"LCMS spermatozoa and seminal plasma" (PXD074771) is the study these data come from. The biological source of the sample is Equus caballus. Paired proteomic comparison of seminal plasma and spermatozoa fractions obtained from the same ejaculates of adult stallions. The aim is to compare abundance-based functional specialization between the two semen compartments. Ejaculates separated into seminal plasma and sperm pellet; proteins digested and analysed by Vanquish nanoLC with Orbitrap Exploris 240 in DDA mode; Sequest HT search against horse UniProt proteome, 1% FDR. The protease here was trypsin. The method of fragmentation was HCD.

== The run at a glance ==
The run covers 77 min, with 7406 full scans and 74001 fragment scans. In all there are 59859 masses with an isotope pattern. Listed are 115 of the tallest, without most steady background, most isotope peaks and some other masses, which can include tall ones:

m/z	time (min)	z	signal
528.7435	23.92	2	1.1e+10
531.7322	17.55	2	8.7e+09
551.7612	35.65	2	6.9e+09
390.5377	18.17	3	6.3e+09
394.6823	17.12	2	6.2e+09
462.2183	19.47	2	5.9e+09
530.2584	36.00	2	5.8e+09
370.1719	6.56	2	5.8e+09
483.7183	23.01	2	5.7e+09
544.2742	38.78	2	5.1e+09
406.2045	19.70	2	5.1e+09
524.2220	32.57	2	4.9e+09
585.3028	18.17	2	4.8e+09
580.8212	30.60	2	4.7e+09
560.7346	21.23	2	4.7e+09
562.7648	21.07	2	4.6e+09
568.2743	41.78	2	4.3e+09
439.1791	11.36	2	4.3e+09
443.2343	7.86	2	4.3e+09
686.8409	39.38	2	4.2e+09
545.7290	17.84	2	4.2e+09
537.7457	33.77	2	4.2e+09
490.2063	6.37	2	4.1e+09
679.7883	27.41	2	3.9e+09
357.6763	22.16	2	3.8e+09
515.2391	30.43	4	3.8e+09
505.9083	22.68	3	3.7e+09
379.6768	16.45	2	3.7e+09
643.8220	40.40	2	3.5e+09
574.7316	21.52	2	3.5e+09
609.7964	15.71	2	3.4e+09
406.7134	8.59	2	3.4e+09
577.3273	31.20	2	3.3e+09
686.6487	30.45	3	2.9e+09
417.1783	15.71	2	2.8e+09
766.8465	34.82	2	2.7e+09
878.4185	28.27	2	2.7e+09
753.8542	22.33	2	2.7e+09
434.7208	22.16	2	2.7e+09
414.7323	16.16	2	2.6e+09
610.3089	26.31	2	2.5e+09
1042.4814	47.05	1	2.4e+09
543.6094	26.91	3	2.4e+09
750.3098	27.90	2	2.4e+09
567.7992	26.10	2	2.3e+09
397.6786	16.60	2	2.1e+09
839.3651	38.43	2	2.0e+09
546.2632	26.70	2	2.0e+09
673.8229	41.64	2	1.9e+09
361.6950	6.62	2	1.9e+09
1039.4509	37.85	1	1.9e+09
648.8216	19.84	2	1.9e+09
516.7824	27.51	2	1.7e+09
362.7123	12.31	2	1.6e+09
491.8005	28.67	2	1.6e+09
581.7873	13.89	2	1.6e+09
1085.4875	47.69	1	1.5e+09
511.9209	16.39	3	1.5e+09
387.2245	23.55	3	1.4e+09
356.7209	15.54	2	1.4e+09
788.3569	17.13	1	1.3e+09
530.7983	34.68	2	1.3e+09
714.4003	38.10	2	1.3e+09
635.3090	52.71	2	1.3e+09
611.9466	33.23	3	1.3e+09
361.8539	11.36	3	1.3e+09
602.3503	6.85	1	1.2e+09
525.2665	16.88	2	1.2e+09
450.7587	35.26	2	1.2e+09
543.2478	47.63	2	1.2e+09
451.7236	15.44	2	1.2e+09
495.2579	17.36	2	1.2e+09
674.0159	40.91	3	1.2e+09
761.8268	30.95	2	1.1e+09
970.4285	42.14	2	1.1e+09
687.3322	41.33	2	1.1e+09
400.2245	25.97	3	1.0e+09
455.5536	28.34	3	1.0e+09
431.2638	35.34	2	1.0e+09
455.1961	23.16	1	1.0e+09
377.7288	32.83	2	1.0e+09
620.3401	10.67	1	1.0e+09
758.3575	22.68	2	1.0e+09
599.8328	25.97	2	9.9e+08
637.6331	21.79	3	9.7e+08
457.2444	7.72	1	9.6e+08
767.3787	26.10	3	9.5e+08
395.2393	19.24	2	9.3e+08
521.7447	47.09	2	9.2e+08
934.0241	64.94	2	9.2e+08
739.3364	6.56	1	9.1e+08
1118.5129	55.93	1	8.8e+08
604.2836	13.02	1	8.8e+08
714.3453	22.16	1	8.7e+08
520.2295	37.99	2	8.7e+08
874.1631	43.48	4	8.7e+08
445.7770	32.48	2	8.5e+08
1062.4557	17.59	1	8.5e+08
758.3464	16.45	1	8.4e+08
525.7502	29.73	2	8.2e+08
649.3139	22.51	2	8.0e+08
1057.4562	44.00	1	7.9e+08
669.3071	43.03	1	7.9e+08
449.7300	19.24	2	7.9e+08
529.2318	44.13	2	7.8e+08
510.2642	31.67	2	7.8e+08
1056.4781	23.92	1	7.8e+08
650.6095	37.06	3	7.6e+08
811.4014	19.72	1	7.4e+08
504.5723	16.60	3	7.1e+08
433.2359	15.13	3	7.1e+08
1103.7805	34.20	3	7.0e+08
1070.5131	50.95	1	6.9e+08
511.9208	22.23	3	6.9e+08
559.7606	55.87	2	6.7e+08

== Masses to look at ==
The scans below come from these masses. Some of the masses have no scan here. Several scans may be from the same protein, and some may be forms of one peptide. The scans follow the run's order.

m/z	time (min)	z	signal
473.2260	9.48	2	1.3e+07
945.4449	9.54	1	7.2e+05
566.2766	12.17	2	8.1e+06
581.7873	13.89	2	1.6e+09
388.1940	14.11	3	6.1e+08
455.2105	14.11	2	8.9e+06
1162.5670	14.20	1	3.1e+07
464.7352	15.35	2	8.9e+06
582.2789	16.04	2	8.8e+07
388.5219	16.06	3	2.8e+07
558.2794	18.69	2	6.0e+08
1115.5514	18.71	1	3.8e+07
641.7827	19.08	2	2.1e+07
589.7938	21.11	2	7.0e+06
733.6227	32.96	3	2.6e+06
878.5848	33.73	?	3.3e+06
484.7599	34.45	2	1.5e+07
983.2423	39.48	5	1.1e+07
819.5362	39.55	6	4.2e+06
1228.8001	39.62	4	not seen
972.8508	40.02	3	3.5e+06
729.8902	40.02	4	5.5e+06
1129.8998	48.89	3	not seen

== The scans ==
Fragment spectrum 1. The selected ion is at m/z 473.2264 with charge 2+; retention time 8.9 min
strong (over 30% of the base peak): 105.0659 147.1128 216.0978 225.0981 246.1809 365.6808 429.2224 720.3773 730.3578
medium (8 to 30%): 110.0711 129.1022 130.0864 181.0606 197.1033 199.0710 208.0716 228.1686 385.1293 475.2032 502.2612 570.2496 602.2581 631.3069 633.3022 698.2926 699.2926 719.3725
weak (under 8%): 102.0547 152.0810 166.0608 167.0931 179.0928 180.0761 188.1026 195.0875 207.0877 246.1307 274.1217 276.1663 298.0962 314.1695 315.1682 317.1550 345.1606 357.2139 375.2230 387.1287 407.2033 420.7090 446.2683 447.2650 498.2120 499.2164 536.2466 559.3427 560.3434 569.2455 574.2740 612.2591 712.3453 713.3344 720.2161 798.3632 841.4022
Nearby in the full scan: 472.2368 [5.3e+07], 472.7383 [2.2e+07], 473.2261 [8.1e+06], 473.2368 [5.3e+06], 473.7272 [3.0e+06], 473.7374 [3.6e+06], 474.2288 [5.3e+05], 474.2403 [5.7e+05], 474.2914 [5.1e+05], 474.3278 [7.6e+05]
Peptide matches:
1) SQPPSMGNK (98%)
Protein: Kazal-like domain-containing protein (LOC106781590, A0A3Q2I1A3)
Peaks accounted for: 147.1128 [y1] | 536.2466 [y5] | 633.3022 [y6] | 317.1550 [y6^2] | 730.3578 [y7] | 365.6808 [y7^2] | 216.0978 [b2] | 129.1022 [y1-H2O] | 130.0864 [y1-NH3] | 712.3453 [y7-H2O] | 713.3344 [y7-NH3] | 420.7090 [y8-H2O^2] | 199.0710 [b2-NH3] | 188.1026 [a2]

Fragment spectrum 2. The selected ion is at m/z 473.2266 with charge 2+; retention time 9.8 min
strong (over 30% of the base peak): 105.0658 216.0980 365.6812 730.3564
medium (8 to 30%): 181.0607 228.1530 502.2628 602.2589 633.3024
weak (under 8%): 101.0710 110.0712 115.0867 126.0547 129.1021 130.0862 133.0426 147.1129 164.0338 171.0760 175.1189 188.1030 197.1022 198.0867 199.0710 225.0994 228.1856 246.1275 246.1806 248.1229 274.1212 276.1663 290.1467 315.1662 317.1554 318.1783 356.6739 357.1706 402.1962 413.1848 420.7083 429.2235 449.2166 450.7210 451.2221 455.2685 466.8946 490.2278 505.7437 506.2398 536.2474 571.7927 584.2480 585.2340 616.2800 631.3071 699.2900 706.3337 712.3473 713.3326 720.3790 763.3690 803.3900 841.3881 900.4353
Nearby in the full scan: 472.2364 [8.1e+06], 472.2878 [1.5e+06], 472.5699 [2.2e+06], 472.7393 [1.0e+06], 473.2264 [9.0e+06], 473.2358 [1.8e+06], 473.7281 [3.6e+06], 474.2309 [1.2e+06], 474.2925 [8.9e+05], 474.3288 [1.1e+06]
Same precursor as scan 1. Shared peaks include scan 1's b2, y1, y5, y6, y6^2, y7 and y7^2.
Peptide matches:
1) SQPPSMGNK (99%)
Protein: Kazal-like domain-containing protein (LOC106781590, A0A3Q2I1A3)
Peaks accounted for: 147.1129 [y1] | 318.1783 [y3] | 449.2166 [y4] | 536.2474 [y5] | 633.3024 [y6] | 317.1554 [y6^2] | 730.3564 [y7] | 365.6812 [y7^2] | 216.0980 [b2] | 129.1021 [y1-H2O] | 130.0862 [y1-NH3] | 616.2800 [y6-NH3] | 712.3473 [y7-H2O] | 713.3326 [y7-NH3] | 356.6739 [y7-H2O^2] | 357.1706 [y7-NH3^2] | 841.3881 [y8-NH3] | 420.7083 [y8-H2O^2] | 198.0867 [b2-H2O] | 199.0710 [b2-NH3] | 188.1030 [a2] | 413.1848 [int(PPSM)] | 584.2480 [int(PPSMGN)] | 101.0710 [imm(Q)]

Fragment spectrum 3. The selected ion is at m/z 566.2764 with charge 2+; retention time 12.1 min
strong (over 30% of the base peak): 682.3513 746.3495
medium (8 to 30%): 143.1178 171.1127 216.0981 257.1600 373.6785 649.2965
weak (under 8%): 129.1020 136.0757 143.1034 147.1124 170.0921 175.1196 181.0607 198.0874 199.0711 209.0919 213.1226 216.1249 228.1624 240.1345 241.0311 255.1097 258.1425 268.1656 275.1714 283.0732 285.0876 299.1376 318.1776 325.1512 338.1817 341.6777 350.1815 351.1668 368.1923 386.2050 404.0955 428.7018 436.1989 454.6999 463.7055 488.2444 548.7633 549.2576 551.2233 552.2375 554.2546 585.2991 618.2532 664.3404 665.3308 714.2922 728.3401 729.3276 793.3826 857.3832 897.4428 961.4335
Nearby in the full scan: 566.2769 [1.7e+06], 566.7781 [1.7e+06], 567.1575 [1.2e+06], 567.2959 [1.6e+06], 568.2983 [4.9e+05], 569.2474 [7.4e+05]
Peptide matches:
1) GLSQPPSM[Oxidation]GNK (98%)
Protein: Kazal-like domain-containing protein (LOC106781590, A0A3Q2I1A3)
Peaks accounted for: 147.1124 [y1] | 318.1776 [y3] | 552.2375 [y5] | 649.2965 [y6] | 325.1512 [y6^2] | 746.3495 [y7] | 373.6785 [y7^2] | 961.4335 [y9] | 171.1127 [b2] | 258.1425 [b3] | 386.2050 [b4] | 129.1020 [y1-H2O] | 488.2444 [y5-CH4SO] | 585.2991 [y6-CH4SO] | 682.3513 [y7-CH4SO] | 728.3401 [y7-H2O] | 729.3276 [y7-NH3] | 341.6777 [y7-CH4SO^2] | 857.3832 [y8-NH3] | 428.7018 [y8-H2O^2] | 897.4428 [y9-CH4SO] | 240.1345 [b3-H2O] | 368.1923 [b4-H2O] | 143.1178 [a2] | 198.0874 [int(SQ-H2O)] | 216.0981 [int(SQ)]

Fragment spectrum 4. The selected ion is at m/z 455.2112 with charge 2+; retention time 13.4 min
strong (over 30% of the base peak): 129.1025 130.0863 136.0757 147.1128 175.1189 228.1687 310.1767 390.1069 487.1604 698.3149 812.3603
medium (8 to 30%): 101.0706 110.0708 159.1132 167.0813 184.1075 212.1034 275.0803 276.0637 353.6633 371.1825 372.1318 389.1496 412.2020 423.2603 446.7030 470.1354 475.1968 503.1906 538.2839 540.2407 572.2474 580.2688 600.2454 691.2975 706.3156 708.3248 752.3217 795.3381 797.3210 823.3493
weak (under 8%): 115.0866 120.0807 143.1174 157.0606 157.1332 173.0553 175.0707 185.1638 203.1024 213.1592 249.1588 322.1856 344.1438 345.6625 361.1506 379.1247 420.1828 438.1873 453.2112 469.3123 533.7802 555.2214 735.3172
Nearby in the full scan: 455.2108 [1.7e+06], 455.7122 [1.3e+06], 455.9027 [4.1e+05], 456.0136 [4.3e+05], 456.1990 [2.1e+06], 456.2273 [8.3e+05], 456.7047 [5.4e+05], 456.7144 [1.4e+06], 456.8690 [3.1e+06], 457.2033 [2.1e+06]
Peptide matches:
1) PNC[Carbamidomethyl]DIYK (99%)
Protein: Kazal-like domain-containing protein (LOC106781590, A0A3Q2I1A3)
Peaks accounted for: 147.1128 [y1] | 310.1767 [y2] | 423.2603 [y3] | 538.2839 [y4] | 698.3149 [y5] | 812.3603 [y6] | 212.1034 [b2] | 372.1318 [b3] | 487.1604 [b4] | 600.2454 [b5] | 129.1025 [y1-H2O] | 130.0863 [y1-NH3] | 795.3381 [y6-NH3] | 470.1354 [b4-NH3] | 184.1075 [a2] | 572.2474 [a5] | 275.0803 [int(NC[Carbamidomethyl])] | 276.0637 [int(C[Carbamidomethyl]D)] | 389.1496 [int(C[Carbamidomethyl]DI)] | 390.1069 [int(NC[Carbamidomethyl]D)] | 503.1906 [int(NC[Carbamidomethyl]DI)] | 136.0757 [imm(Y)]

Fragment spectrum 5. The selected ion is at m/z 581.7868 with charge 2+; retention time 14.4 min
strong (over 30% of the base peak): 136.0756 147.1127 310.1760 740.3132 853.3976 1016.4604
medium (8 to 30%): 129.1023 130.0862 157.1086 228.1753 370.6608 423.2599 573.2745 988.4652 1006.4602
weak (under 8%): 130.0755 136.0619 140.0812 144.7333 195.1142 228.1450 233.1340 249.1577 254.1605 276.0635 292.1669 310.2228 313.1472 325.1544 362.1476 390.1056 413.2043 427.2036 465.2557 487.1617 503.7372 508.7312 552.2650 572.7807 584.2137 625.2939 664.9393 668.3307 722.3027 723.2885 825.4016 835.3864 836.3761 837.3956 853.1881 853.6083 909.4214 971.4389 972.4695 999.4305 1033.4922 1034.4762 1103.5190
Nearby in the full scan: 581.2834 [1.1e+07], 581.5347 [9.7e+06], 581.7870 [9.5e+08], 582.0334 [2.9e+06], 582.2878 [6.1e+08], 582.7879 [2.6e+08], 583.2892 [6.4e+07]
Compared with scan 4, this peptide measures about 253.15 Da heavier. The peaks in common include scan 4's y1, y2 and y3. Moved by the same mass: that scan's b2 to 465.2557 (b4 here), b3 to 625.2939 (b5 here), b4 to 740.3132 (b6 here), b5 to 853.3976 (b7 here).
Peptide matches:
1) RPPNC[Carbamidomethyl]DIYK (99%)
Protein: Kazal-like domain-containing protein (LOC106781590, A0A3Q2I1A3)
Peaks accounted for: 147.1127 [y1] | 310.1760 [y2] | 423.2599 [y3] | 909.4214 [y7] | 1006.4602 [y8] | 503.7372 [y8^2] | 254.1605 [b2] | 465.2557 [b4] | 233.1340 [b4^2] | 625.2939 [b5] | 313.1472 [b5^2] | 740.3132 [b6] | 370.6608 [b6^2] | 853.3976 [b7] | 427.2036 [b7^2] | 1016.4604 [b8] | 508.7312 [b8^2] | 129.1023 [y1-H2O] | 130.0862 [y1-NH3] | 292.1669 [y2-H2O] | 988.4652 [y8-H2O] | 722.3027 [b6-H2O] | 723.2885 [b6-NH3] | 362.1476 [b6-NH3^2] | 835.3864 [b7-H2O] | 836.3761 [b7-NH3] | 999.4305 [b8-NH3] | 825.4016 [a7] | 572.7807 [precursor-H2O^2] | 573.2745 [precursor-NH3^2] | 195.1142 [int(PP)] | 276.0635 [int(C[Carbamidomethyl]D)] | 390.1056 [int(NC[Carbamidomethyl]D)] | 487.1617 [int(PNC[Carbamidomethyl]D)] | 584.2137 [int(PPNC[Carbamidomethyl]D)] | 136.0756 [imm(Y)]

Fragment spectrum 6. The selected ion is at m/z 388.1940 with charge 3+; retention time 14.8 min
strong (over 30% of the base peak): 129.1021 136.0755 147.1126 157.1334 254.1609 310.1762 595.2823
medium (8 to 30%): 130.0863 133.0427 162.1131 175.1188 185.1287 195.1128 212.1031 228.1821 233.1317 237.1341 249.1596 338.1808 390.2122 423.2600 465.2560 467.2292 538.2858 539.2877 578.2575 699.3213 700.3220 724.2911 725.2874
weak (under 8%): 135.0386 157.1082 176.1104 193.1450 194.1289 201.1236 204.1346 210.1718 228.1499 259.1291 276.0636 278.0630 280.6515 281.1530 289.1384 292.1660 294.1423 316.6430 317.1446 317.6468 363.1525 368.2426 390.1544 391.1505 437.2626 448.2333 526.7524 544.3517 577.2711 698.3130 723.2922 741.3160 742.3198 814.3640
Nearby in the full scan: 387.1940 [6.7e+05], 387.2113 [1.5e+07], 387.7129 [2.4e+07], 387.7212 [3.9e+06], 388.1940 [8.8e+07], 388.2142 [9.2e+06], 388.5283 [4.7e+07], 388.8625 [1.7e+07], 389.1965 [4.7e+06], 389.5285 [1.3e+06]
Same neutral mass as scan 5, in a different charge state and at about the same time. The peaks in common include that scan's b2, b4, b4^2, y1, y2 and y3.
Peptide matches:
1) RPPNC[Carbamidomethyl]DIYK (99%)
Protein: Kazal-like domain-containing protein (LOC106781590, A0A3Q2I1A3)
Peaks accounted for: 147.1126 [y1] | 310.1762 [y2] | 423.2600 [y3] | 538.2858 [y4] | 698.3130 [y5] | 254.1609 [b2] | 176.1104 [b3^2] | 465.2560 [b4] | 233.1317 [b4^2] | 129.1021 [y1-H2O] | 130.0863 [y1-NH3] | 292.1660 [y2-H2O] | 237.1341 [b2-NH3] | 448.2333 [b4-NH3] | 723.2922 [b6-NH3] | 437.2626 [a4] | 195.1128 [int(PP)] | 212.1031 [int(PN)] | 276.0636 [int(C[Carbamidomethyl]D)] | 133.0427 [imm(C(cam))] | 136.0755 [imm(Y)]

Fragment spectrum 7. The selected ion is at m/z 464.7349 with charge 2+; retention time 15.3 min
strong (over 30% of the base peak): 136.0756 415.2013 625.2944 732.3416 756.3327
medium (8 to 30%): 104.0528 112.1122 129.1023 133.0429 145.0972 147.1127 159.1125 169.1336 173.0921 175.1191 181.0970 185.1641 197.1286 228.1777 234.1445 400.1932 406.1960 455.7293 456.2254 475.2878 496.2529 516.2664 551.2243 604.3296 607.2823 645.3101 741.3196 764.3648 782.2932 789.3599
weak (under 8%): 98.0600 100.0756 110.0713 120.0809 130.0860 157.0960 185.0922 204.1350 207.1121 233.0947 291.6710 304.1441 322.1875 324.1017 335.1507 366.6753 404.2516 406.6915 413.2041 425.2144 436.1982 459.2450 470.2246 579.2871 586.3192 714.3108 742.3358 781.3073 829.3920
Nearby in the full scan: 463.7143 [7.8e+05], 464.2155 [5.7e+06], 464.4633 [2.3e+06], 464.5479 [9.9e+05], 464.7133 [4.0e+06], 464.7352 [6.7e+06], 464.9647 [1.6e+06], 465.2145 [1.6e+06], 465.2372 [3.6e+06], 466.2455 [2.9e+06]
Peptide matches:
1) VPSDFHAR (90%)
Protein: tRNA pseudouridine synthase (PUSL1, F6ZKP5)
Peaks accounted for: 175.1191 [y1] | 645.3101 [y5] | 732.3416 [y6] | 366.6753 [y6^2] | 829.3920 [y7] | 415.2013 [y7^2] | 197.1286 [b2] | 406.1960 [y7-H2O^2] | 406.6915 [y7-NH3^2] | 169.1336 [a2] | 455.7293 [precursor-H2O^2] | 456.2254 [precursor-NH3^2] | 110.0713 [imm(H)] | 120.0809 [imm(F)]

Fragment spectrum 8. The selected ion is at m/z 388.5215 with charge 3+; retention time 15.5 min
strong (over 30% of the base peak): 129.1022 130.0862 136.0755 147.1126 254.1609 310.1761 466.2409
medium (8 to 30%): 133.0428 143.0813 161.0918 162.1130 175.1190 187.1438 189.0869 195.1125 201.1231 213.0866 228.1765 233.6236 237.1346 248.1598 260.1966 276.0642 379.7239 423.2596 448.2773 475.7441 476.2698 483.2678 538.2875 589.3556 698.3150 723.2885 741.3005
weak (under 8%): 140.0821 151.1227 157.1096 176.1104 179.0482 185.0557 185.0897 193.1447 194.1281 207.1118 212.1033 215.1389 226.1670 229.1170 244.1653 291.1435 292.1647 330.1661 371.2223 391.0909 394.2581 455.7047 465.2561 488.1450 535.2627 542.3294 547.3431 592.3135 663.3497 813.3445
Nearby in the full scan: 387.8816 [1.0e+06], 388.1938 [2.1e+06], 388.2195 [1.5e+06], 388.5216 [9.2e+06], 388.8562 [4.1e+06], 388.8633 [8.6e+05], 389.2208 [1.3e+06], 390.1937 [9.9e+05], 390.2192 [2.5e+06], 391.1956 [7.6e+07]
Against scan 6, the neutral mass is about 0.98 Da heavier. Shared peaks include that scan's b2, b3^2, y1, y2, y3, y4 and y5. Moved by the same mass, divided by the ion's charge: scan 6's b4 to 466.2409, b4^2 to 233.6236.
Peptide matches:
1) RPPN[Deamidated]C[Carbamidomethyl]DIYK (99%)
Protein: Kazal-like domain-containing protein (LOC106781590, A0A3Q2I1A3)
Peaks accounted for: 147.1126 [y1] | 310.1761 [y2] | 423.2596 [y3] | 538.2875 [y4] | 698.3150 [y5] | 813.3445 [y6] | 455.7047 [y7^2] | 254.1609 [b2] | 176.1104 [b3^2] | 466.2409 [b4] | 233.6236 [b4^2] | 741.3005 [b6] | 129.1022 [y1-H2O] | 130.0862 [y1-NH3] | 292.1647 [y2-H2O] | 237.1346 [b2-NH3] | 723.2885 [b6-H2O] | 226.1670 [a2] | 195.1125 [int(PP)] | 201.1231 [int(DI-CO)] | 213.0866 [int(PN[Deamidated])] | 229.1170 [int(DI)] | 276.0642 [int(N[Deamidated]C[Carbamidomethyl])] | 391.0909 [int(N[Deamidated]C[Carbamidomethyl]D)] | 488.1450 [int(PN[Deamidated]C[Carbamidomethyl]D)] | 133.0428 [imm(C(cam))] | 136.0755 [imm(Y)]

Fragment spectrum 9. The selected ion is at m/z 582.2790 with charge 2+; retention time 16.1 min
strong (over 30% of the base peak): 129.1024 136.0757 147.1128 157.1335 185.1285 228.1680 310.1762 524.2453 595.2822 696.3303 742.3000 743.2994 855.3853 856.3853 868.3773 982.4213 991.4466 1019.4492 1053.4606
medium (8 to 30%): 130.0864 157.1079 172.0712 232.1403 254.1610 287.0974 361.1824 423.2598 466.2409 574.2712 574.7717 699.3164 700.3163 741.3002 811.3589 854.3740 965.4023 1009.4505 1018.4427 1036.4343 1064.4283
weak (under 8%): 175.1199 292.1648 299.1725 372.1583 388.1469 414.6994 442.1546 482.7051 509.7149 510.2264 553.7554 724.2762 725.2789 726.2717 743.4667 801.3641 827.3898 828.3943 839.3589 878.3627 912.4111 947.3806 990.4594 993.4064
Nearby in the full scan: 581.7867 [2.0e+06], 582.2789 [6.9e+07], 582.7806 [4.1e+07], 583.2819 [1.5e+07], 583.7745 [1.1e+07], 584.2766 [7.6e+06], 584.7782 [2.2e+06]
The same neutral mass as scan 8, at another charge. Recurring here: scan 8's b2, b4, b6, y1, y2 and y3.
Peptide matches:
1) RPPN[Deamidated]C[Carbamidomethyl]DIYK (95%)
Protein: Kazal-like domain-containing protein (LOC106781590, A0A3Q2I1A3)
Peaks accounted for: 147.1128 [y1] | 310.1762 [y2] | 423.2598 [y3] | 254.1610 [b2] | 466.2409 [b4] | 741.3002 [b6] | 129.1024 [y1-H2O] | 130.0864 [y1-NH3] | 292.1648 [y2-H2O] | 724.2762 [b6-NH3] | 136.0757 [imm(Y)]

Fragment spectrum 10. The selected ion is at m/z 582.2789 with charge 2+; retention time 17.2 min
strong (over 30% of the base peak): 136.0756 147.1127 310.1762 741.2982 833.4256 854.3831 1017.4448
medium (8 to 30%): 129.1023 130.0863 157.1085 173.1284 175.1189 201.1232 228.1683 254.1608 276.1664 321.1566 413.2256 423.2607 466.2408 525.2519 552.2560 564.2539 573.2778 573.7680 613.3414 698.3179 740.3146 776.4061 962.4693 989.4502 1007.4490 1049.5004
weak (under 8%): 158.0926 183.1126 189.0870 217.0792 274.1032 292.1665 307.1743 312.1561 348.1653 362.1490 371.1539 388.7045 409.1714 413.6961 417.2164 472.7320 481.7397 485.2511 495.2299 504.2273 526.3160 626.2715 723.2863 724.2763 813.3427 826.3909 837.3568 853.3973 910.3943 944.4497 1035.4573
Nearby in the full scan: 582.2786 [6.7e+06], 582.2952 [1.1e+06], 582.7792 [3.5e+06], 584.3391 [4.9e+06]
Same precursor as scan 9. Shared peaks include that scan's b2, b4, b6, y1, y2 and y3.
Peptide matches:
1) RPPN[Deamidated]C[Carbamidomethyl]DIYK (99%)
Protein: Kazal-like domain-containing protein (LOC106781590, A0A3Q2I1A3)
Peaks accounted for: 147.1127 [y1] | 310.1762 [y2] | 423.2607 [y3] | 698.3179 [y5] | 813.3427 [y6] | 910.3943 [y7] | 1007.4490 [y8] | 504.2273 [y8^2] | 254.1608 [b2] | 466.2408 [b4] | 626.2715 [b5] | 741.2982 [b6] | 371.1539 [b6^2] | 854.3831 [b7] | 1017.4448 [b8] | 129.1023 [y1-H2O] | 130.0863 [y1-NH3] | 292.1665 [y2-H2O] | 723.2863 [b6-H2O] | 724.2763 [b6-NH3] | 362.1490 [b6-H2O^2] | 837.3568 [b7-NH3] | 826.3909 [a7] | 989.4502 [a8] | 573.2778 [precursor-H2O^2] | 573.7680 [precursor-NH3^2] | 136.0756 [imm(Y)]

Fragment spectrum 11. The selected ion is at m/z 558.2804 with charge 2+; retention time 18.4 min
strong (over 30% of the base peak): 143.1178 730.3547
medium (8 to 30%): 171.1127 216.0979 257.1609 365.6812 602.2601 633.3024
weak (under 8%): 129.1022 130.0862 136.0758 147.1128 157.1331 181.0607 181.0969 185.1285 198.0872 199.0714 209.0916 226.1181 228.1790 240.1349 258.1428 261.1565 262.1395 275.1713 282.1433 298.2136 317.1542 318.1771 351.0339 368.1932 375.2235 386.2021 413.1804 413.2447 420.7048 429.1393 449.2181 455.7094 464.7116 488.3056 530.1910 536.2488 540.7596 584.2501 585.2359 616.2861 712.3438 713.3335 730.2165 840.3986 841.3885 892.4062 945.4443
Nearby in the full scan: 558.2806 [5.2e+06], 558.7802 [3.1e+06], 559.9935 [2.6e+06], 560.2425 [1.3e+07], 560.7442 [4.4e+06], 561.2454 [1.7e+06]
Against scan 3, this peptide measures about 15.99 Da lighter. Shared peaks include that scan's b2, b3, b4, y1 and y3. Moved by the same mass, divided by the ion's charge: scan 3's y5 to 536.2488, y6 to 633.3024, y6^2 to 317.1542, y7 to 730.3547, y7^2 to 365.6812.
Peptide matches:
1) GLSQPPSMGNK (99%)
Protein: Kazal-like domain-containing protein (LOC106781590, A0A3Q2I1A3)
Peaks accounted for: 147.1128 [y1] | 261.1565 [y2] | 318.1771 [y3] | 449.2181 [y4] | 536.2488 [y5] | 633.3024 [y6] | 317.1542 [y6^2] | 730.3547 [y7] | 365.6812 [y7^2] | 945.4443 [y9] | 171.1127 [b2] | 258.1428 [b3] | 386.2021 [b4] | 129.1022 [y1-H2O] | 130.0862 [y1-NH3] | 712.3438 [y7-H2O] | 713.3335 [y7-NH3] | 840.3986 [y8-H2O] | 841.3885 [y8-NH3] | 420.7048 [y8-H2O^2] | 464.7116 [y9-NH3^2] | 240.1349 [b3-H2O] | 368.1932 [b4-H2O] | 143.1178 [a2] | 198.0872 [int(SQ-H2O)] | 216.0979 [int(SQ)] | 226.1181 [int(QP)] | 282.1433 [int(PPS)] | 584.2501 [int(PPSMGN)]

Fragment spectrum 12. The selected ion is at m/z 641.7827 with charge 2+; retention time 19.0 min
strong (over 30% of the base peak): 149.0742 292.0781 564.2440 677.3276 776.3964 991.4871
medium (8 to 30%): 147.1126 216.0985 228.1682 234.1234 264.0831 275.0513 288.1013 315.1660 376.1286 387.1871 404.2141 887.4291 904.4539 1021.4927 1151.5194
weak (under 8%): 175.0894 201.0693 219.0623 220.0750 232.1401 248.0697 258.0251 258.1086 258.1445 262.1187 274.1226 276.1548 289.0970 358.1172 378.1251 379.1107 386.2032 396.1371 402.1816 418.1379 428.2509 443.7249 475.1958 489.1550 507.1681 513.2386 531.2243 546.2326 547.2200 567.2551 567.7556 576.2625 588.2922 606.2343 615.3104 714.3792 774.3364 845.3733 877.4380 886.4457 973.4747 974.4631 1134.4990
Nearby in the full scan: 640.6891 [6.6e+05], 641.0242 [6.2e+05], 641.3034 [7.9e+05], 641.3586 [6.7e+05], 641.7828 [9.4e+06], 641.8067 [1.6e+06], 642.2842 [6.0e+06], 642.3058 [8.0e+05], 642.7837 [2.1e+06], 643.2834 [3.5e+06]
Peptide matches:
1) MC[Carbamidomethyl]SQVLC[Carbamidomethyl]QEK (99%)
Protein: Hyaluronidase (SPAM1, F7B5T3)
Peaks accounted for: 147.1126 [y1] | 276.1548 [y2] | 404.2141 [y3] | 564.2440 [y4] | 677.3276 [y5] | 776.3964 [y6] | 904.4539 [y7] | 991.4871 [y8] | 1151.5194 [y9] | 576.2625 [y9^2] | 292.0781 [b2] | 379.1107 [b3] | 507.1681 [b4] | 606.2343 [b5] | 258.1445 [y2-H2O] | 386.2032 [y3-H2O] | 387.1871 [y3-NH3] | 546.2326 [y4-H2O] | 547.2200 [y4-NH3] | 886.4457 [y7-H2O] | 887.4291 [y7-NH3] | 443.7249 [y7-H2O^2] | 973.4747 [y8-H2O] | 974.4631 [y8-NH3] | 1134.4990 [y9-NH3] | 567.2551 [y9-H2O^2] | 489.1550 [b4-H2O] | 264.0831 [a2] | 216.0985 [int(SQ)] | 220.0750 [int(C[Carbamidomethyl]S-CO)] | 248.0697 [int(C[Carbamidomethyl]S)] | 258.1086 [int(QE)] | 274.1226 [int(LC[Carbamidomethyl])] | 289.0970 [int(C[Carbamidomethyl]Q)] | 315.1660 [int(SQV)] | 358.1172 [int(C[Carbamidomethyl]SQ-H2O)] | 376.1286 [int(C[Carbamidomethyl]SQ)] | 402.1816 [int(LC[Carbamidomethyl]Q)] | 418.1379 [int(C[Carbamidomethyl]QE)] | 428.2509 [int(SQVL)] | 475.1958 [int(C[Carbamidomethyl]SQV)] | 531.2243 [int(LC[Carbamidomethyl]QE)]
Further peaks fit a co-eluting peptide: NFGSYVTHETK (2+, m/z 641.81): 262.1187 [b2] | 615.3104 [y5] | 714.3792 [y6] | 877.4380 [y7] | 1021.4927 [y9]

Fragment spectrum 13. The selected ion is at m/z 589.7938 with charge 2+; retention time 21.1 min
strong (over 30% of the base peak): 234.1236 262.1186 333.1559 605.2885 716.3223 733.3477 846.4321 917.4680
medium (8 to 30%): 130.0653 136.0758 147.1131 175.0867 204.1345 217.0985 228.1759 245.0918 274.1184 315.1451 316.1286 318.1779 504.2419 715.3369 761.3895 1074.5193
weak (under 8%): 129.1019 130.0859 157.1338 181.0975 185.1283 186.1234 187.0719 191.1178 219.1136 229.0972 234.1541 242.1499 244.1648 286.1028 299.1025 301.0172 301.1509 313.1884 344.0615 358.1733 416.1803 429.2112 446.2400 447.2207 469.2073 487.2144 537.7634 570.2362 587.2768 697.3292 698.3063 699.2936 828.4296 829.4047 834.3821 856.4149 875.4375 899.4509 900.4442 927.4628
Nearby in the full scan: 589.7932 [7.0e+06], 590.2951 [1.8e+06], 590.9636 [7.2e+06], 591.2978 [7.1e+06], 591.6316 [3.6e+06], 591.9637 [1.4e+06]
Peptide matches:
1) NFAIQTGENGK (99%)
Protein: Hyaluronidase (SPAM1, F7B5T3)
Peaks accounted for: 147.1131 [y1] | 204.1345 [y2] | 318.1779 [y3] | 447.2207 [y4] | 504.2419 [y5] | 605.2885 [y6] | 733.3477 [y7] | 846.4321 [y8] | 917.4680 [y9] | 262.1186 [b2] | 333.1559 [b3] | 446.2400 [b4] | 129.1019 [y1-H2O] | 130.0859 [y1-NH3] | 186.1234 [y2-H2O] | 301.1509 [y3-NH3] | 487.2144 [y5-NH3] | 587.2768 [y6-H2O] | 716.3223 [y7-NH3] | 358.1733 [y7-H2O^2] | 829.4047 [y8-NH3] | 899.4509 [y9-H2O] | 900.4442 [y9-NH3] | 245.0918 [b2-NH3] | 315.1451 [b3-H2O] | 316.1286 [b3-NH3] | 429.2112 [b4-NH3] | 715.3369 [b7-NH3] | 234.1236 [a2] | 157.1338 [int(AI-CO)] | 185.1283 [int(AI)] | 187.0719 [int(GE)] | 191.1178 [int(FA-CO)] | 219.1136 [int(FA)] | 242.1499 [int(IQ)] | 313.1884 [int(AIQ)] | 416.1803 [int(QTGE)]

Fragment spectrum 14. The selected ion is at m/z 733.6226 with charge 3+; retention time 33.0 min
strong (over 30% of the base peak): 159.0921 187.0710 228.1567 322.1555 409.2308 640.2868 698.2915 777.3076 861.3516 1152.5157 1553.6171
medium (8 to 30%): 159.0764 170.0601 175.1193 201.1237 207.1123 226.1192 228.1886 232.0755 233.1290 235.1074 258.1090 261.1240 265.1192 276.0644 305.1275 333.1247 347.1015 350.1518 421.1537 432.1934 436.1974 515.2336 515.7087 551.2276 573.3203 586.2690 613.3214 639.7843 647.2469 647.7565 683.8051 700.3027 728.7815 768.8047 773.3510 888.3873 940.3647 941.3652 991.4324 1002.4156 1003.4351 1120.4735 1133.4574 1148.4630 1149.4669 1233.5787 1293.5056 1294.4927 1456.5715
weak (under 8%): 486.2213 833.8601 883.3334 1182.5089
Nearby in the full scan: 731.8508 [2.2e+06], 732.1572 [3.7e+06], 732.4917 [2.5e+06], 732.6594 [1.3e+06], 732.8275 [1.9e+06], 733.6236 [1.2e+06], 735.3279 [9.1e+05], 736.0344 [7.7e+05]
Peptide matches:
1) GEAC[Carbamidomethyl]DIPYC[Carbamidomethyl]MNDC[Carbamidomethyl]GFPHR (99%)
Protein: Attractin (ATRN, F6YWX3)
Peaks accounted for: 175.1193 [y1] | 409.2308 [y3] | 613.3214 [y5] | 773.3510 [y6] | 888.3873 [y7] | 1002.4156 [y8] | 1133.4574 [y9] | 1293.5056 [y10] | 647.2469 [y10^2] | 1456.5715 [y11] | 728.7815 [y11^2] | 1553.6171 [y12] | 777.3076 [y12^2] | 833.8601 [y13^2] | 187.0710 [b2] | 258.1090 [b3] | 768.8047 [y12-NH3^2] | 159.0764 [a2] | 347.1015 [int(AC[Carbamidomethyl]D)] | 421.1537 [int(PYC[Carbamidomethyl])]

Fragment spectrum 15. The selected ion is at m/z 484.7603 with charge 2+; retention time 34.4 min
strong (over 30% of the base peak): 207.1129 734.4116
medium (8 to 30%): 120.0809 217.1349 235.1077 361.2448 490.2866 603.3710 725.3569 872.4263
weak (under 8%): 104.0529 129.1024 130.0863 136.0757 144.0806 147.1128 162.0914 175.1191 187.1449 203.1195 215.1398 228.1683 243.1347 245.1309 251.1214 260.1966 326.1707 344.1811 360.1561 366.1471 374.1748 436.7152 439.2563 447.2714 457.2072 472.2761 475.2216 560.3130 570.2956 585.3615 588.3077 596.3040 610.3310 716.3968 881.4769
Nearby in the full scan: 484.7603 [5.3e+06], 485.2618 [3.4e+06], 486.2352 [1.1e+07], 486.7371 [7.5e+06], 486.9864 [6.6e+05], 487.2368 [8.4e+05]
Peptide matches:
1) SFMLETLK (99%)
Protein: a variant or close relative of Hyaluronidase (SPAM1, F7B5T3)
Peaks accounted for: 147.1128 [y1] | 260.1966 [y2] | 361.2448 [y3] | 490.2866 [y4] | 603.3710 [y5] | 734.4116 [y6] | 881.4769 [y7] | 235.1077 [b2] | 366.1471 [b3] | 129.1024 [y1-H2O] | 130.0863 [y1-NH3] | 472.2761 [y4-H2O] | 585.3615 [y5-H2O] | 716.3968 [y6-H2O] | 207.1129 [a2] | 187.1449 [int(TL-CO)] | 215.1398 [int(TL)] | 217.1349 [int(ML-CO)] | 243.1347 [int(LE)] | 245.1309 [int(ML)] | 326.1707 [int(LET-H2O)] | 344.1811 [int(LET)] | 374.1748 [int(MLE)] | 475.2216 [int(MLET)] | 104.0529 [imm(M)] | 120.0809 [imm(F)]

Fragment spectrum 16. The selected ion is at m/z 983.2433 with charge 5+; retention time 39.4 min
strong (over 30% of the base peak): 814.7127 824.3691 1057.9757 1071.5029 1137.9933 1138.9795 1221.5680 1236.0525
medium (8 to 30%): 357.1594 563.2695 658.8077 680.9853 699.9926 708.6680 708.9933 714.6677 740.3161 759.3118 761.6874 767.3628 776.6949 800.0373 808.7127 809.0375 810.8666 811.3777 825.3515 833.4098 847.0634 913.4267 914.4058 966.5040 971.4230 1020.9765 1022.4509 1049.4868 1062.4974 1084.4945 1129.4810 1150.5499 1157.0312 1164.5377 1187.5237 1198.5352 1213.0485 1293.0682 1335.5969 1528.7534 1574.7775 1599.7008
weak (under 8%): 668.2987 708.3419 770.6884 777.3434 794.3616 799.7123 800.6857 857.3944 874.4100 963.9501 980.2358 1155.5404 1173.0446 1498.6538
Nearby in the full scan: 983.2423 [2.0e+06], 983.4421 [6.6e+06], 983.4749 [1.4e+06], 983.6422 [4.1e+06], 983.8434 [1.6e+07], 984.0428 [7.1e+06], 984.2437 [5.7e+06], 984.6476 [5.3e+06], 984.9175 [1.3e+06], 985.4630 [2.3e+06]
Peptide matches:
1) RPPNC[Carbamidomethyl]DIYK[Carbamidomethyl]DVLHC[Carbamidomethyl]TNTWNPVC[Carbamidomethyl]ATDDITYHNIC[Carbamidomethyl]TFC[Carbamidomethyl]QQK (65%)
2) something unlisted (35%)
Protein: Kazal-like domain-containing protein (LOC106781590, A0A3Q2I1A3), if the peptide is right
Peaks accounted for: 563.2695 [y4] | 811.3777 [y6] | 971.4230 [y7] | 1084.4945 [y8] | 1198.5352 [y9] | 1335.5969 [y10] | 668.2987 [y10^2] | 1498.6538 [y11] | 1599.7008 [y12] | 914.4058 [y14^2] | 1022.4509 [y16^2] | 1057.9757 [y17^2] | 1137.9933 [y18^2] | 1187.5237 [y19^2] | 1236.0525 [y20^2] | 824.3691 [y20^3] | 1293.0682 [y21^2] | 740.3161 [b6] | 658.8077 [b10^2] | 708.3419 [b11^2] | 1528.7534 [b12] | 833.4098 [b13^2] | 913.4267 [b14^2] | 963.9501 [b15^2] | 1020.9765 [b16^2] | 680.9853 [b16^3] | 1071.5029 [b17^2] | 714.6677 [b17^3] | 1164.5377 [b18^2] | 776.6949 [b18^3] | 1221.5680 [b19^2] | 814.7127 [b19^3] | 847.0634 [b20^3] | 794.3616 [y6-NH3] | 1129.4810 [y18-NH3^2] | 1062.4974 [b17-H2O^2] | 1155.5404 [b18-H2O^2] | 1213.0485 [b19-NH3^2] | 357.1594 [int(PVC[Carbamidomethyl])]

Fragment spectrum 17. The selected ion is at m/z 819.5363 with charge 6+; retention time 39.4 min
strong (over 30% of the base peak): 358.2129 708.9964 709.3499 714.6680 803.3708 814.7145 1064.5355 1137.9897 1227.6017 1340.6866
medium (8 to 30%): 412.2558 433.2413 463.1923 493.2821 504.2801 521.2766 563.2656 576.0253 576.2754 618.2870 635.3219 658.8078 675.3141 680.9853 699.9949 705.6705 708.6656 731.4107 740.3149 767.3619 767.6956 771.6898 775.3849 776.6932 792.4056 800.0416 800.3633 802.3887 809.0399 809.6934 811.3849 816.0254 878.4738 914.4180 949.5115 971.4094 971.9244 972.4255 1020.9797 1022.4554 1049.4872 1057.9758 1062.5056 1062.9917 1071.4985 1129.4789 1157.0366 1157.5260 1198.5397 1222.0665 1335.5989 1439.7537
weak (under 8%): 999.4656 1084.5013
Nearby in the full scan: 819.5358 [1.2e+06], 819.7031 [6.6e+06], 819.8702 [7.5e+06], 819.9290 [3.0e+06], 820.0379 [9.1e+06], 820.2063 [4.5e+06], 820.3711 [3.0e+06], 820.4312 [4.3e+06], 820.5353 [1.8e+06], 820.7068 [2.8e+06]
Peptide matches:
1) RPPNC[Carbamidomethyl]DIYK[Carbamidomethyl]DVLHC[Carbamidomethyl]TNTWNPVC[Carbamidomethyl]ATDDITYHNIC[Carbamidomethyl]TFC[Carbamidomethyl]QQK (35%)
2) something unlisted (65%)
Protein: Kazal-like domain-containing protein (LOC106781590, A0A3Q2I1A3), if the peptide is right
Peaks accounted for: 563.2656 [y4] | 811.3849 [y6] | 971.4094 [y7] | 1084.5013 [y8] | 1198.5397 [y9] | 1335.5989 [y10] | 800.3633 [y12^2] | 914.4180 [y14^2] | 971.9244 [y15^2] | 1022.4554 [y16^2] | 1057.9758 [y17^2] | 1137.9897 [y18^2] | 740.3149 [b6] | 658.8078 [b10^2] | 1020.9797 [b16^2] | 680.9853 [b16^3] | 1071.4985 [b17^2] | 714.6680 [b17^3] | 776.6932 [b18^3] | 814.7145 [b19^3] | 1129.4789 [y18-NH3^2] | 1062.5056 [b17-H2O^2] | 1062.9917 [b17-NH3^2] | 972.4255 [y15^2 13C]

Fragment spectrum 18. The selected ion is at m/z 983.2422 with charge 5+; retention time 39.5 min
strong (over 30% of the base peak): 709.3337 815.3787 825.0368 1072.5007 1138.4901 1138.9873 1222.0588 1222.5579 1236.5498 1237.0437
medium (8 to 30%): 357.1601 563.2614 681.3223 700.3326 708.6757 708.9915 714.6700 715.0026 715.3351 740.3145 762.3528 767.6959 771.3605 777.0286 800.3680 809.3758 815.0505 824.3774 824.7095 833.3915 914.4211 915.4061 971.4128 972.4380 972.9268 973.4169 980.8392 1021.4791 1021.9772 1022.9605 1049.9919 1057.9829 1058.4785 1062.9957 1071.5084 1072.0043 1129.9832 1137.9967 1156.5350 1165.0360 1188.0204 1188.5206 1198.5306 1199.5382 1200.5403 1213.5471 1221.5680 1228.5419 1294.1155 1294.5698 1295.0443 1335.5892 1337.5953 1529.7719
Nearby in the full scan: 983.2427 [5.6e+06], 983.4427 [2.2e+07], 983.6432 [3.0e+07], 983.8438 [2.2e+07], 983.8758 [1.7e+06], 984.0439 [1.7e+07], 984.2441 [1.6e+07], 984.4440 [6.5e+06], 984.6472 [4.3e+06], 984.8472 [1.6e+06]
Peptide matches:
1) RPPNC[Carbamidomethyl]DIYK[Carbamidomethyl]DVLHC[Carbamidomethyl]TNTWNPVC[Carbamidomethyl]ATDDITYHNIC[Carbamidomethyl]TFC[Carbamidomethyl]QQK (25%)
2) RPPNC[Carbamidomethyl]DIYKDVLH[Carbamidomethyl]C[Carbamidomethyl]TNTWNPVC[Carbamidomethyl]ATDDITYHNIC[Carbamidomethyl]TFC[Carbamidomethyl]QQK (5%)
3) something unlisted (70%)
Localization is not certain.
Protein: Kazal-like domain-containing protein (LOC106781590, A0A3Q2I1A3), if the peptide is right
Peaks accounted for (top candidate): 563.2614 [y4] | 971.4128 [y7] | 1198.5306 [y9] | 1335.5892 [y10] | 800.3680 [y12^2] | 914.4211 [y14^2] | 1057.9829 [y17^2] | 1137.9967 [y18^2] | 824.3774 [y20^3] | 1199.5382 [y29^3] | 740.3145 [b6] | 1071.5084 [b17^2] | 714.6700 [b17^3] | 1221.5680 [b19^2] | 1062.9957 [b17-NH3^2] | 715.0026 [b17^3 13C] | 715.3351 [b17^3 13C2] | 824.7095 [y20^3 13C] | 825.0368 [y20^3 13C2] | 1058.4785 [y17^2 13C] | 1072.0043 [b17^2 13C] | 1072.5007 [b17^2 13C2]

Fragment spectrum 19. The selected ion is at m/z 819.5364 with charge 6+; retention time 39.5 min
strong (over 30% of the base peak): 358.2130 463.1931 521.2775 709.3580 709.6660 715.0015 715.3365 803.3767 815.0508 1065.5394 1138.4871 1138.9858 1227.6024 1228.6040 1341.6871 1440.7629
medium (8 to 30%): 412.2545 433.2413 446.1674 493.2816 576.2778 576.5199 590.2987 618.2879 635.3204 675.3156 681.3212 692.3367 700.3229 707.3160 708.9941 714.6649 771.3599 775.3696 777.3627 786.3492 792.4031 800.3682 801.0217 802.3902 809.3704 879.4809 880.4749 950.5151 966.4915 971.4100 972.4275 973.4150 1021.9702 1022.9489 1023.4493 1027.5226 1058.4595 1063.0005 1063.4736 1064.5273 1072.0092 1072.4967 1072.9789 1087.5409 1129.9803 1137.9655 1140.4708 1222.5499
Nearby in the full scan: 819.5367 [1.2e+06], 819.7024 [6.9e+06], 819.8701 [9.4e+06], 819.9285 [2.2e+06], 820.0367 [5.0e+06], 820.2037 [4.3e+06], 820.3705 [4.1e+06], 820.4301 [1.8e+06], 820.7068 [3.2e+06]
Peptide matches: no reliable match

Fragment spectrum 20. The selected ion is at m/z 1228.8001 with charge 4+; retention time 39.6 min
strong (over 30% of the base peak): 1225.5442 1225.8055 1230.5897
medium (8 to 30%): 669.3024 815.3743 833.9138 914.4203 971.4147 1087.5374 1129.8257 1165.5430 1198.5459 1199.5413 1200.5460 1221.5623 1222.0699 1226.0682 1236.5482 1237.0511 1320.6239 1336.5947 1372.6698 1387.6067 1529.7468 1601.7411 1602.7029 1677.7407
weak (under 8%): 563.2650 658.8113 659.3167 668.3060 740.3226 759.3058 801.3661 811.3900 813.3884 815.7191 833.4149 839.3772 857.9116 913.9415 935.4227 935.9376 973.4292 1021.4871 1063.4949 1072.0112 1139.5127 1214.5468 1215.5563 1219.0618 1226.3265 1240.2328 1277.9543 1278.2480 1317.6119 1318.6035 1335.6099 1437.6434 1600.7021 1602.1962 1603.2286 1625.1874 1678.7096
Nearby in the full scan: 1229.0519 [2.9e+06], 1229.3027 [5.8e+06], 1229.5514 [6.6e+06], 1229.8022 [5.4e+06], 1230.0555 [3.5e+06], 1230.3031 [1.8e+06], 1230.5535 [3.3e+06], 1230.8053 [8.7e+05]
Peptide matches:
1) RPPNC[Carbamidomethyl]DIYK[Carbamidomethyl]DVLHC[Carbamidomethyl]TNTWNPVC[Carbamidomethyl]ATDDITYHNIC[Carbamidomethyl]TFC[Carbamidomethyl]QQK (35%)
2) something unlisted (65%)
Protein: Kazal-like domain-containing protein (LOC106781590, A0A3Q2I1A3), if the peptide is right
Peaks accounted for: 563.2650 [y4] | 811.3900 [y6] | 971.4147 [y7] | 1198.5459 [y9] | 1335.6099 [y10] | 668.3060 [y10^2] | 914.4203 [y14^2] | 1199.5413 [y29^3] | 740.3226 [b6] | 658.8113 [b10^2] | 833.4149 [b13^2] | 1221.5623 [b19^2] | 1600.7021 [b26^2] | 659.3167 [b10^2 13C] | 833.9138 [b13^2 13C] | 1222.0699 [b19^2 13C]

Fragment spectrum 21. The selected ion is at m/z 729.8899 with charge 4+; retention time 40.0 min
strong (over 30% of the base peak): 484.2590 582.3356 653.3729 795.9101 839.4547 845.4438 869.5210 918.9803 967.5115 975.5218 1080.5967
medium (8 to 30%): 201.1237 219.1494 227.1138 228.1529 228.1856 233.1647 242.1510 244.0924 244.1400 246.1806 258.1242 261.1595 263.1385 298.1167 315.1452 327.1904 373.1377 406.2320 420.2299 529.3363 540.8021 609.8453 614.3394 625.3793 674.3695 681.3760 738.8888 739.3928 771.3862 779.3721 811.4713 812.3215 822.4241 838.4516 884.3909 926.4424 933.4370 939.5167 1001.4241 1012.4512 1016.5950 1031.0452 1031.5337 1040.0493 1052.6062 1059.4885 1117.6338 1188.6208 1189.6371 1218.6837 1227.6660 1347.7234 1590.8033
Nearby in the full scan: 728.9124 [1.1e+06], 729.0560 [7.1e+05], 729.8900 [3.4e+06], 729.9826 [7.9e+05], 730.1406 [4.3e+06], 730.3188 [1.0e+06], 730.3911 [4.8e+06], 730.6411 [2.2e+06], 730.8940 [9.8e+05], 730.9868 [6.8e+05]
Peptide matches:
1) SRPLQAWQLFVNEETTFPSRPSVVK (75%)
2) something unlisted (25%)
Peaks accounted for: 246.1806 [y2] | 529.3363 [y5] | 869.5210 [y8] | 1016.5950 [y9] | 1117.6338 [y10] | 1218.6837 [y11] | 609.8453 [y11^2] | 1347.7234 [y12] | 674.3695 [y12^2] | 738.8888 [y13^2] | 1590.8033 [y14] | 795.9101 [y14^2] | 845.4438 [y15^2] | 918.9803 [y16^2] | 975.5218 [y17^2] | 244.1400 [b2] | 582.3356 [b5] | 653.3729 [b6] | 327.1904 [b6^2] | 839.4547 [b7] | 420.2299 [b7^2] | 967.5115 [b8] | 484.2590 [b8^2] | 1080.5967 [b9] | 540.8021 [b9^2] | 1227.6660 [b10] | 614.3394 [b10^2] | 1031.0452 [y18-NH3^2] | 227.1138 [b2-NH3] | 822.4241 [b7-NH3] | 625.3793 [a6] | 939.5167 [a8] | 1052.6062 [a9] | 233.1647 [int(LF-CO)] | 242.1510 [int(LQ)] | 244.0924 [int(NE)] | 258.1242 [int(AW)] | 261.1595 [int(LF)] | 315.1452 [int(WQ)] | 373.1377 [int(NEE)] | 739.3928 [y13^2 13C]

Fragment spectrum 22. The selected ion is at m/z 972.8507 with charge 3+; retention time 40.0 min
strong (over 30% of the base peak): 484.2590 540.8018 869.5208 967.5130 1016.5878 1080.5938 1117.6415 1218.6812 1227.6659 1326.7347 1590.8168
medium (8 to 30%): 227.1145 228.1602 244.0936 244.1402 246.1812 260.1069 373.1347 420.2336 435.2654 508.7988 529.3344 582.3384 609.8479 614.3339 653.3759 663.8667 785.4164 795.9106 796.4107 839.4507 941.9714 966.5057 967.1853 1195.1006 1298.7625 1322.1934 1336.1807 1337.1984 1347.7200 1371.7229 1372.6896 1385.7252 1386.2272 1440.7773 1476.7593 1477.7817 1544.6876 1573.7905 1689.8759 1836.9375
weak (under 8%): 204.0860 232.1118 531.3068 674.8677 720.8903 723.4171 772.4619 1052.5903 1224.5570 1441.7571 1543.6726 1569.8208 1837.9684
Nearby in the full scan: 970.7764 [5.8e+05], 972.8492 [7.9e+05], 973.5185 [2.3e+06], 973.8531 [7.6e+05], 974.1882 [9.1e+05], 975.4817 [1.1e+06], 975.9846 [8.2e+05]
Peptide matches:
1) SRPLQAWQLFVNEETTFPSRPSVVK (75%)
2) something unlisted (25%)
Peaks accounted for: 246.1812 [y2] | 529.3344 [y5] | 772.4619 [y7] | 869.5208 [y8] | 435.2654 [y8^2] | 1016.5878 [y9] | 508.7988 [y9^2] | 1117.6415 [y10] | 1218.6812 [y11] | 609.8479 [y11^2] | 1347.7200 [y12] | 1476.7593 [y13] | 1590.8168 [y14] | 795.9106 [y14^2] | 1689.8759 [y15] | 1836.9375 [y16] | 1337.1984 [y23^2] | 244.1402 [b2] | 582.3384 [b5] | 653.3759 [b6] | 839.4507 [b7] | 420.2336 [b7^2] | 967.5130 [b8] | 484.2590 [b8^2] | 1080.5938 [b9] | 540.8018 [b9^2] | 1227.6659 [b10] | 614.3339 [b10^2] | 1326.7347 [b11] | 663.8667 [b11^2] | 1440.7773 [b12] | 720.8903 [b12^2] | 1569.8208 [b13] | 785.4164 [b13^2] | 1336.1807 [b23^2] | 1385.7252 [b24^2] | 1573.7905 [y14-NH3] | 966.5057 [y17-H2O^2] | 227.1145 [b2-NH3] | 941.9714 [b16-H2O^2] | 967.1853 [precursor-NH3^3] | 244.0936 [int(NE)] | 373.1347 [int(NEE)] | 796.4107 [y14^2 13C] | 1386.2272 [b24^2 13C]

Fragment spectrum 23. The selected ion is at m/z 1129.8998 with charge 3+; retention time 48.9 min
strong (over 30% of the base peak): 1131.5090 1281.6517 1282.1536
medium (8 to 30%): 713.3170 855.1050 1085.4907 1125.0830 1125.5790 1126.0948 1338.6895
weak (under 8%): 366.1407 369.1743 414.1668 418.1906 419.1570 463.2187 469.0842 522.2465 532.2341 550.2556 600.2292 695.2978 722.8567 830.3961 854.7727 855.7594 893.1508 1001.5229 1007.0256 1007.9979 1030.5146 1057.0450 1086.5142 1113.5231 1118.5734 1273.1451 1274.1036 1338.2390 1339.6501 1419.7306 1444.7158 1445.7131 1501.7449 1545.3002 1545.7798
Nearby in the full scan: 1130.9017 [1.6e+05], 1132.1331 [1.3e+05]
Peptide matches:
1) ADISYYIPTDHVGLAVIDWEEWRPTWVR (90%)
Protein: Hyaluronidase (SPAM1, F7B5T3)
Peaks accounted for: 1444.7158 [y10] | 722.8567 [y10^2] | 1007.0256 [y16^2] | 1125.0830 [y18^2] | 1281.6517 [y21^2] | 1419.7306 [y23^2] | 550.2556 [b5] | 713.3170 [b6] | 1545.7798 [b14] | 1273.1451 [y21-NH3^2] | 369.1743 [b4-H2O] | 695.2978 [b6-H2O] | 414.1668 [int(SYY)] | 1125.5790 [y18^2 13C] | 1282.1536 [y21^2 13C] | 1445.7131 [y10 13C]

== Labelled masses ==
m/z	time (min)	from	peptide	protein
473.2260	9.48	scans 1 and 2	SQPPSMGNK	Kazal-like domain-containing protein (A0A3Q2I1A3)
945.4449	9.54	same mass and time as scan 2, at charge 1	SQPPSMGNK	Kazal-like domain-containing protein (A0A3Q2I1A3)
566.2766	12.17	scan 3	GLSQPPSM[Oxidation]GNK	Kazal-like domain-containing protein (A0A3Q2I1A3)
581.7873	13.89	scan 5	RPPNC[Carbamidomethyl]DIYK	Kazal-like domain-containing protein (A0A3Q2I1A3)
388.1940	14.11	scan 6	RPPNC[Carbamidomethyl]DIYK	Kazal-like domain-containing protein (A0A3Q2I1A3)
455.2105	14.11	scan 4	PNC[Carbamidomethyl]DIYK	Kazal-like domain-containing protein (A0A3Q2I1A3)
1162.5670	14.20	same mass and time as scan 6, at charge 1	RPPNC[Carbamidomethyl]DIYK	Kazal-like domain-containing protein (A0A3Q2I1A3)
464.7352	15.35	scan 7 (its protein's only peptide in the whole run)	VPSDFHAR	PUSL1 (rests on one peptide)
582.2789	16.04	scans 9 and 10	RPPN[Deamidated]C[Carbamidomethyl]DIYK	Kazal-like domain-containing protein (A0A3Q2I1A3)
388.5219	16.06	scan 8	RPPN[Deamidated]C[Carbamidomethyl]DIYK	Kazal-like domain-containing protein (A0A3Q2I1A3)
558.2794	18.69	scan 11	GLSQPPSMGNK	Kazal-like domain-containing protein (A0A3Q2I1A3)
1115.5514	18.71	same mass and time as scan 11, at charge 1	GLSQPPSMGNK	Kazal-like domain-containing protein (A0A3Q2I1A3)
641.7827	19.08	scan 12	MC[Carbamidomethyl]SQVLC[Carbamidomethyl]QEK	SPAM1
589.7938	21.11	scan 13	NFAIQTGENGK	SPAM1
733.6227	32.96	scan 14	GEAC[Carbamidomethyl]DIPYC[Carbamidomethyl]MNDC[Carbamidomethyl]GFPHR	ATRN
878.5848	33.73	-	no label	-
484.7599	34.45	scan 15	SFMLETLK	a variant or close relative of SPAM1
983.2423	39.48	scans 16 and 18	RPPNC[Carbamidomethyl]DIYK[Carbamidomethyl]DVLHC[Carbamidomethyl]TNTWNPVC[Carbamidomethyl]ATDDITYHNIC[Carbamidomethyl]TFC[Carbamidomethyl]QQK (uncertain)	Kazal-like domain-containing protein (A0A3Q2I1A3), if the peptide is right
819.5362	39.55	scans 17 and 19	RPPNC[Carbamidomethyl]DIYK[Carbamidomethyl]DVLHC[Carbamidomethyl]TNTWNPVC[Carbamidomethyl]ATDDITYHNIC[Carbamidomethyl]TFC[Carbamidomethyl]QQK (only a guess)	Kazal-like domain-containing protein (A0A3Q2I1A3), if the peptide is right
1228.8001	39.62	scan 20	RPPNC[Carbamidomethyl]DIYK[Carbamidomethyl]DVLHC[Carbamidomethyl]TNTWNPVC[Carbamidomethyl]ATDDITYHNIC[Carbamidomethyl]TFC[Carbamidomethyl]QQK (only a guess)	Kazal-like domain-containing protein (A0A3Q2I1A3), if the peptide is right
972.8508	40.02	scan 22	SRPLQAWQLFVNEETTFPSRPSVVK (uncertain)	-
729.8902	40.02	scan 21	SRPLQAWQLFVNEETTFPSRPSVVK (uncertain)	-
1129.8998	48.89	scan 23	ADISYYIPTDHVGLAVIDWEEWRPTWVR	SPAM1

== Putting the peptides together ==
- Scans 1, 2, 3, 4, 5, 6, 8, 9, 10 and 11: 4 peptides of Kazal-like domain-containing protein (LOC106781590, A0A3Q2I1A3). These scans cover residues 104-123 of its 169 residues. Scans 16, 17, 18 and 20 may belong here too.
- Scans 12, 13, 15 and 23: 4 peptides of Hyaluronidase (SPAM1, F7B5T3) or of its close relatives.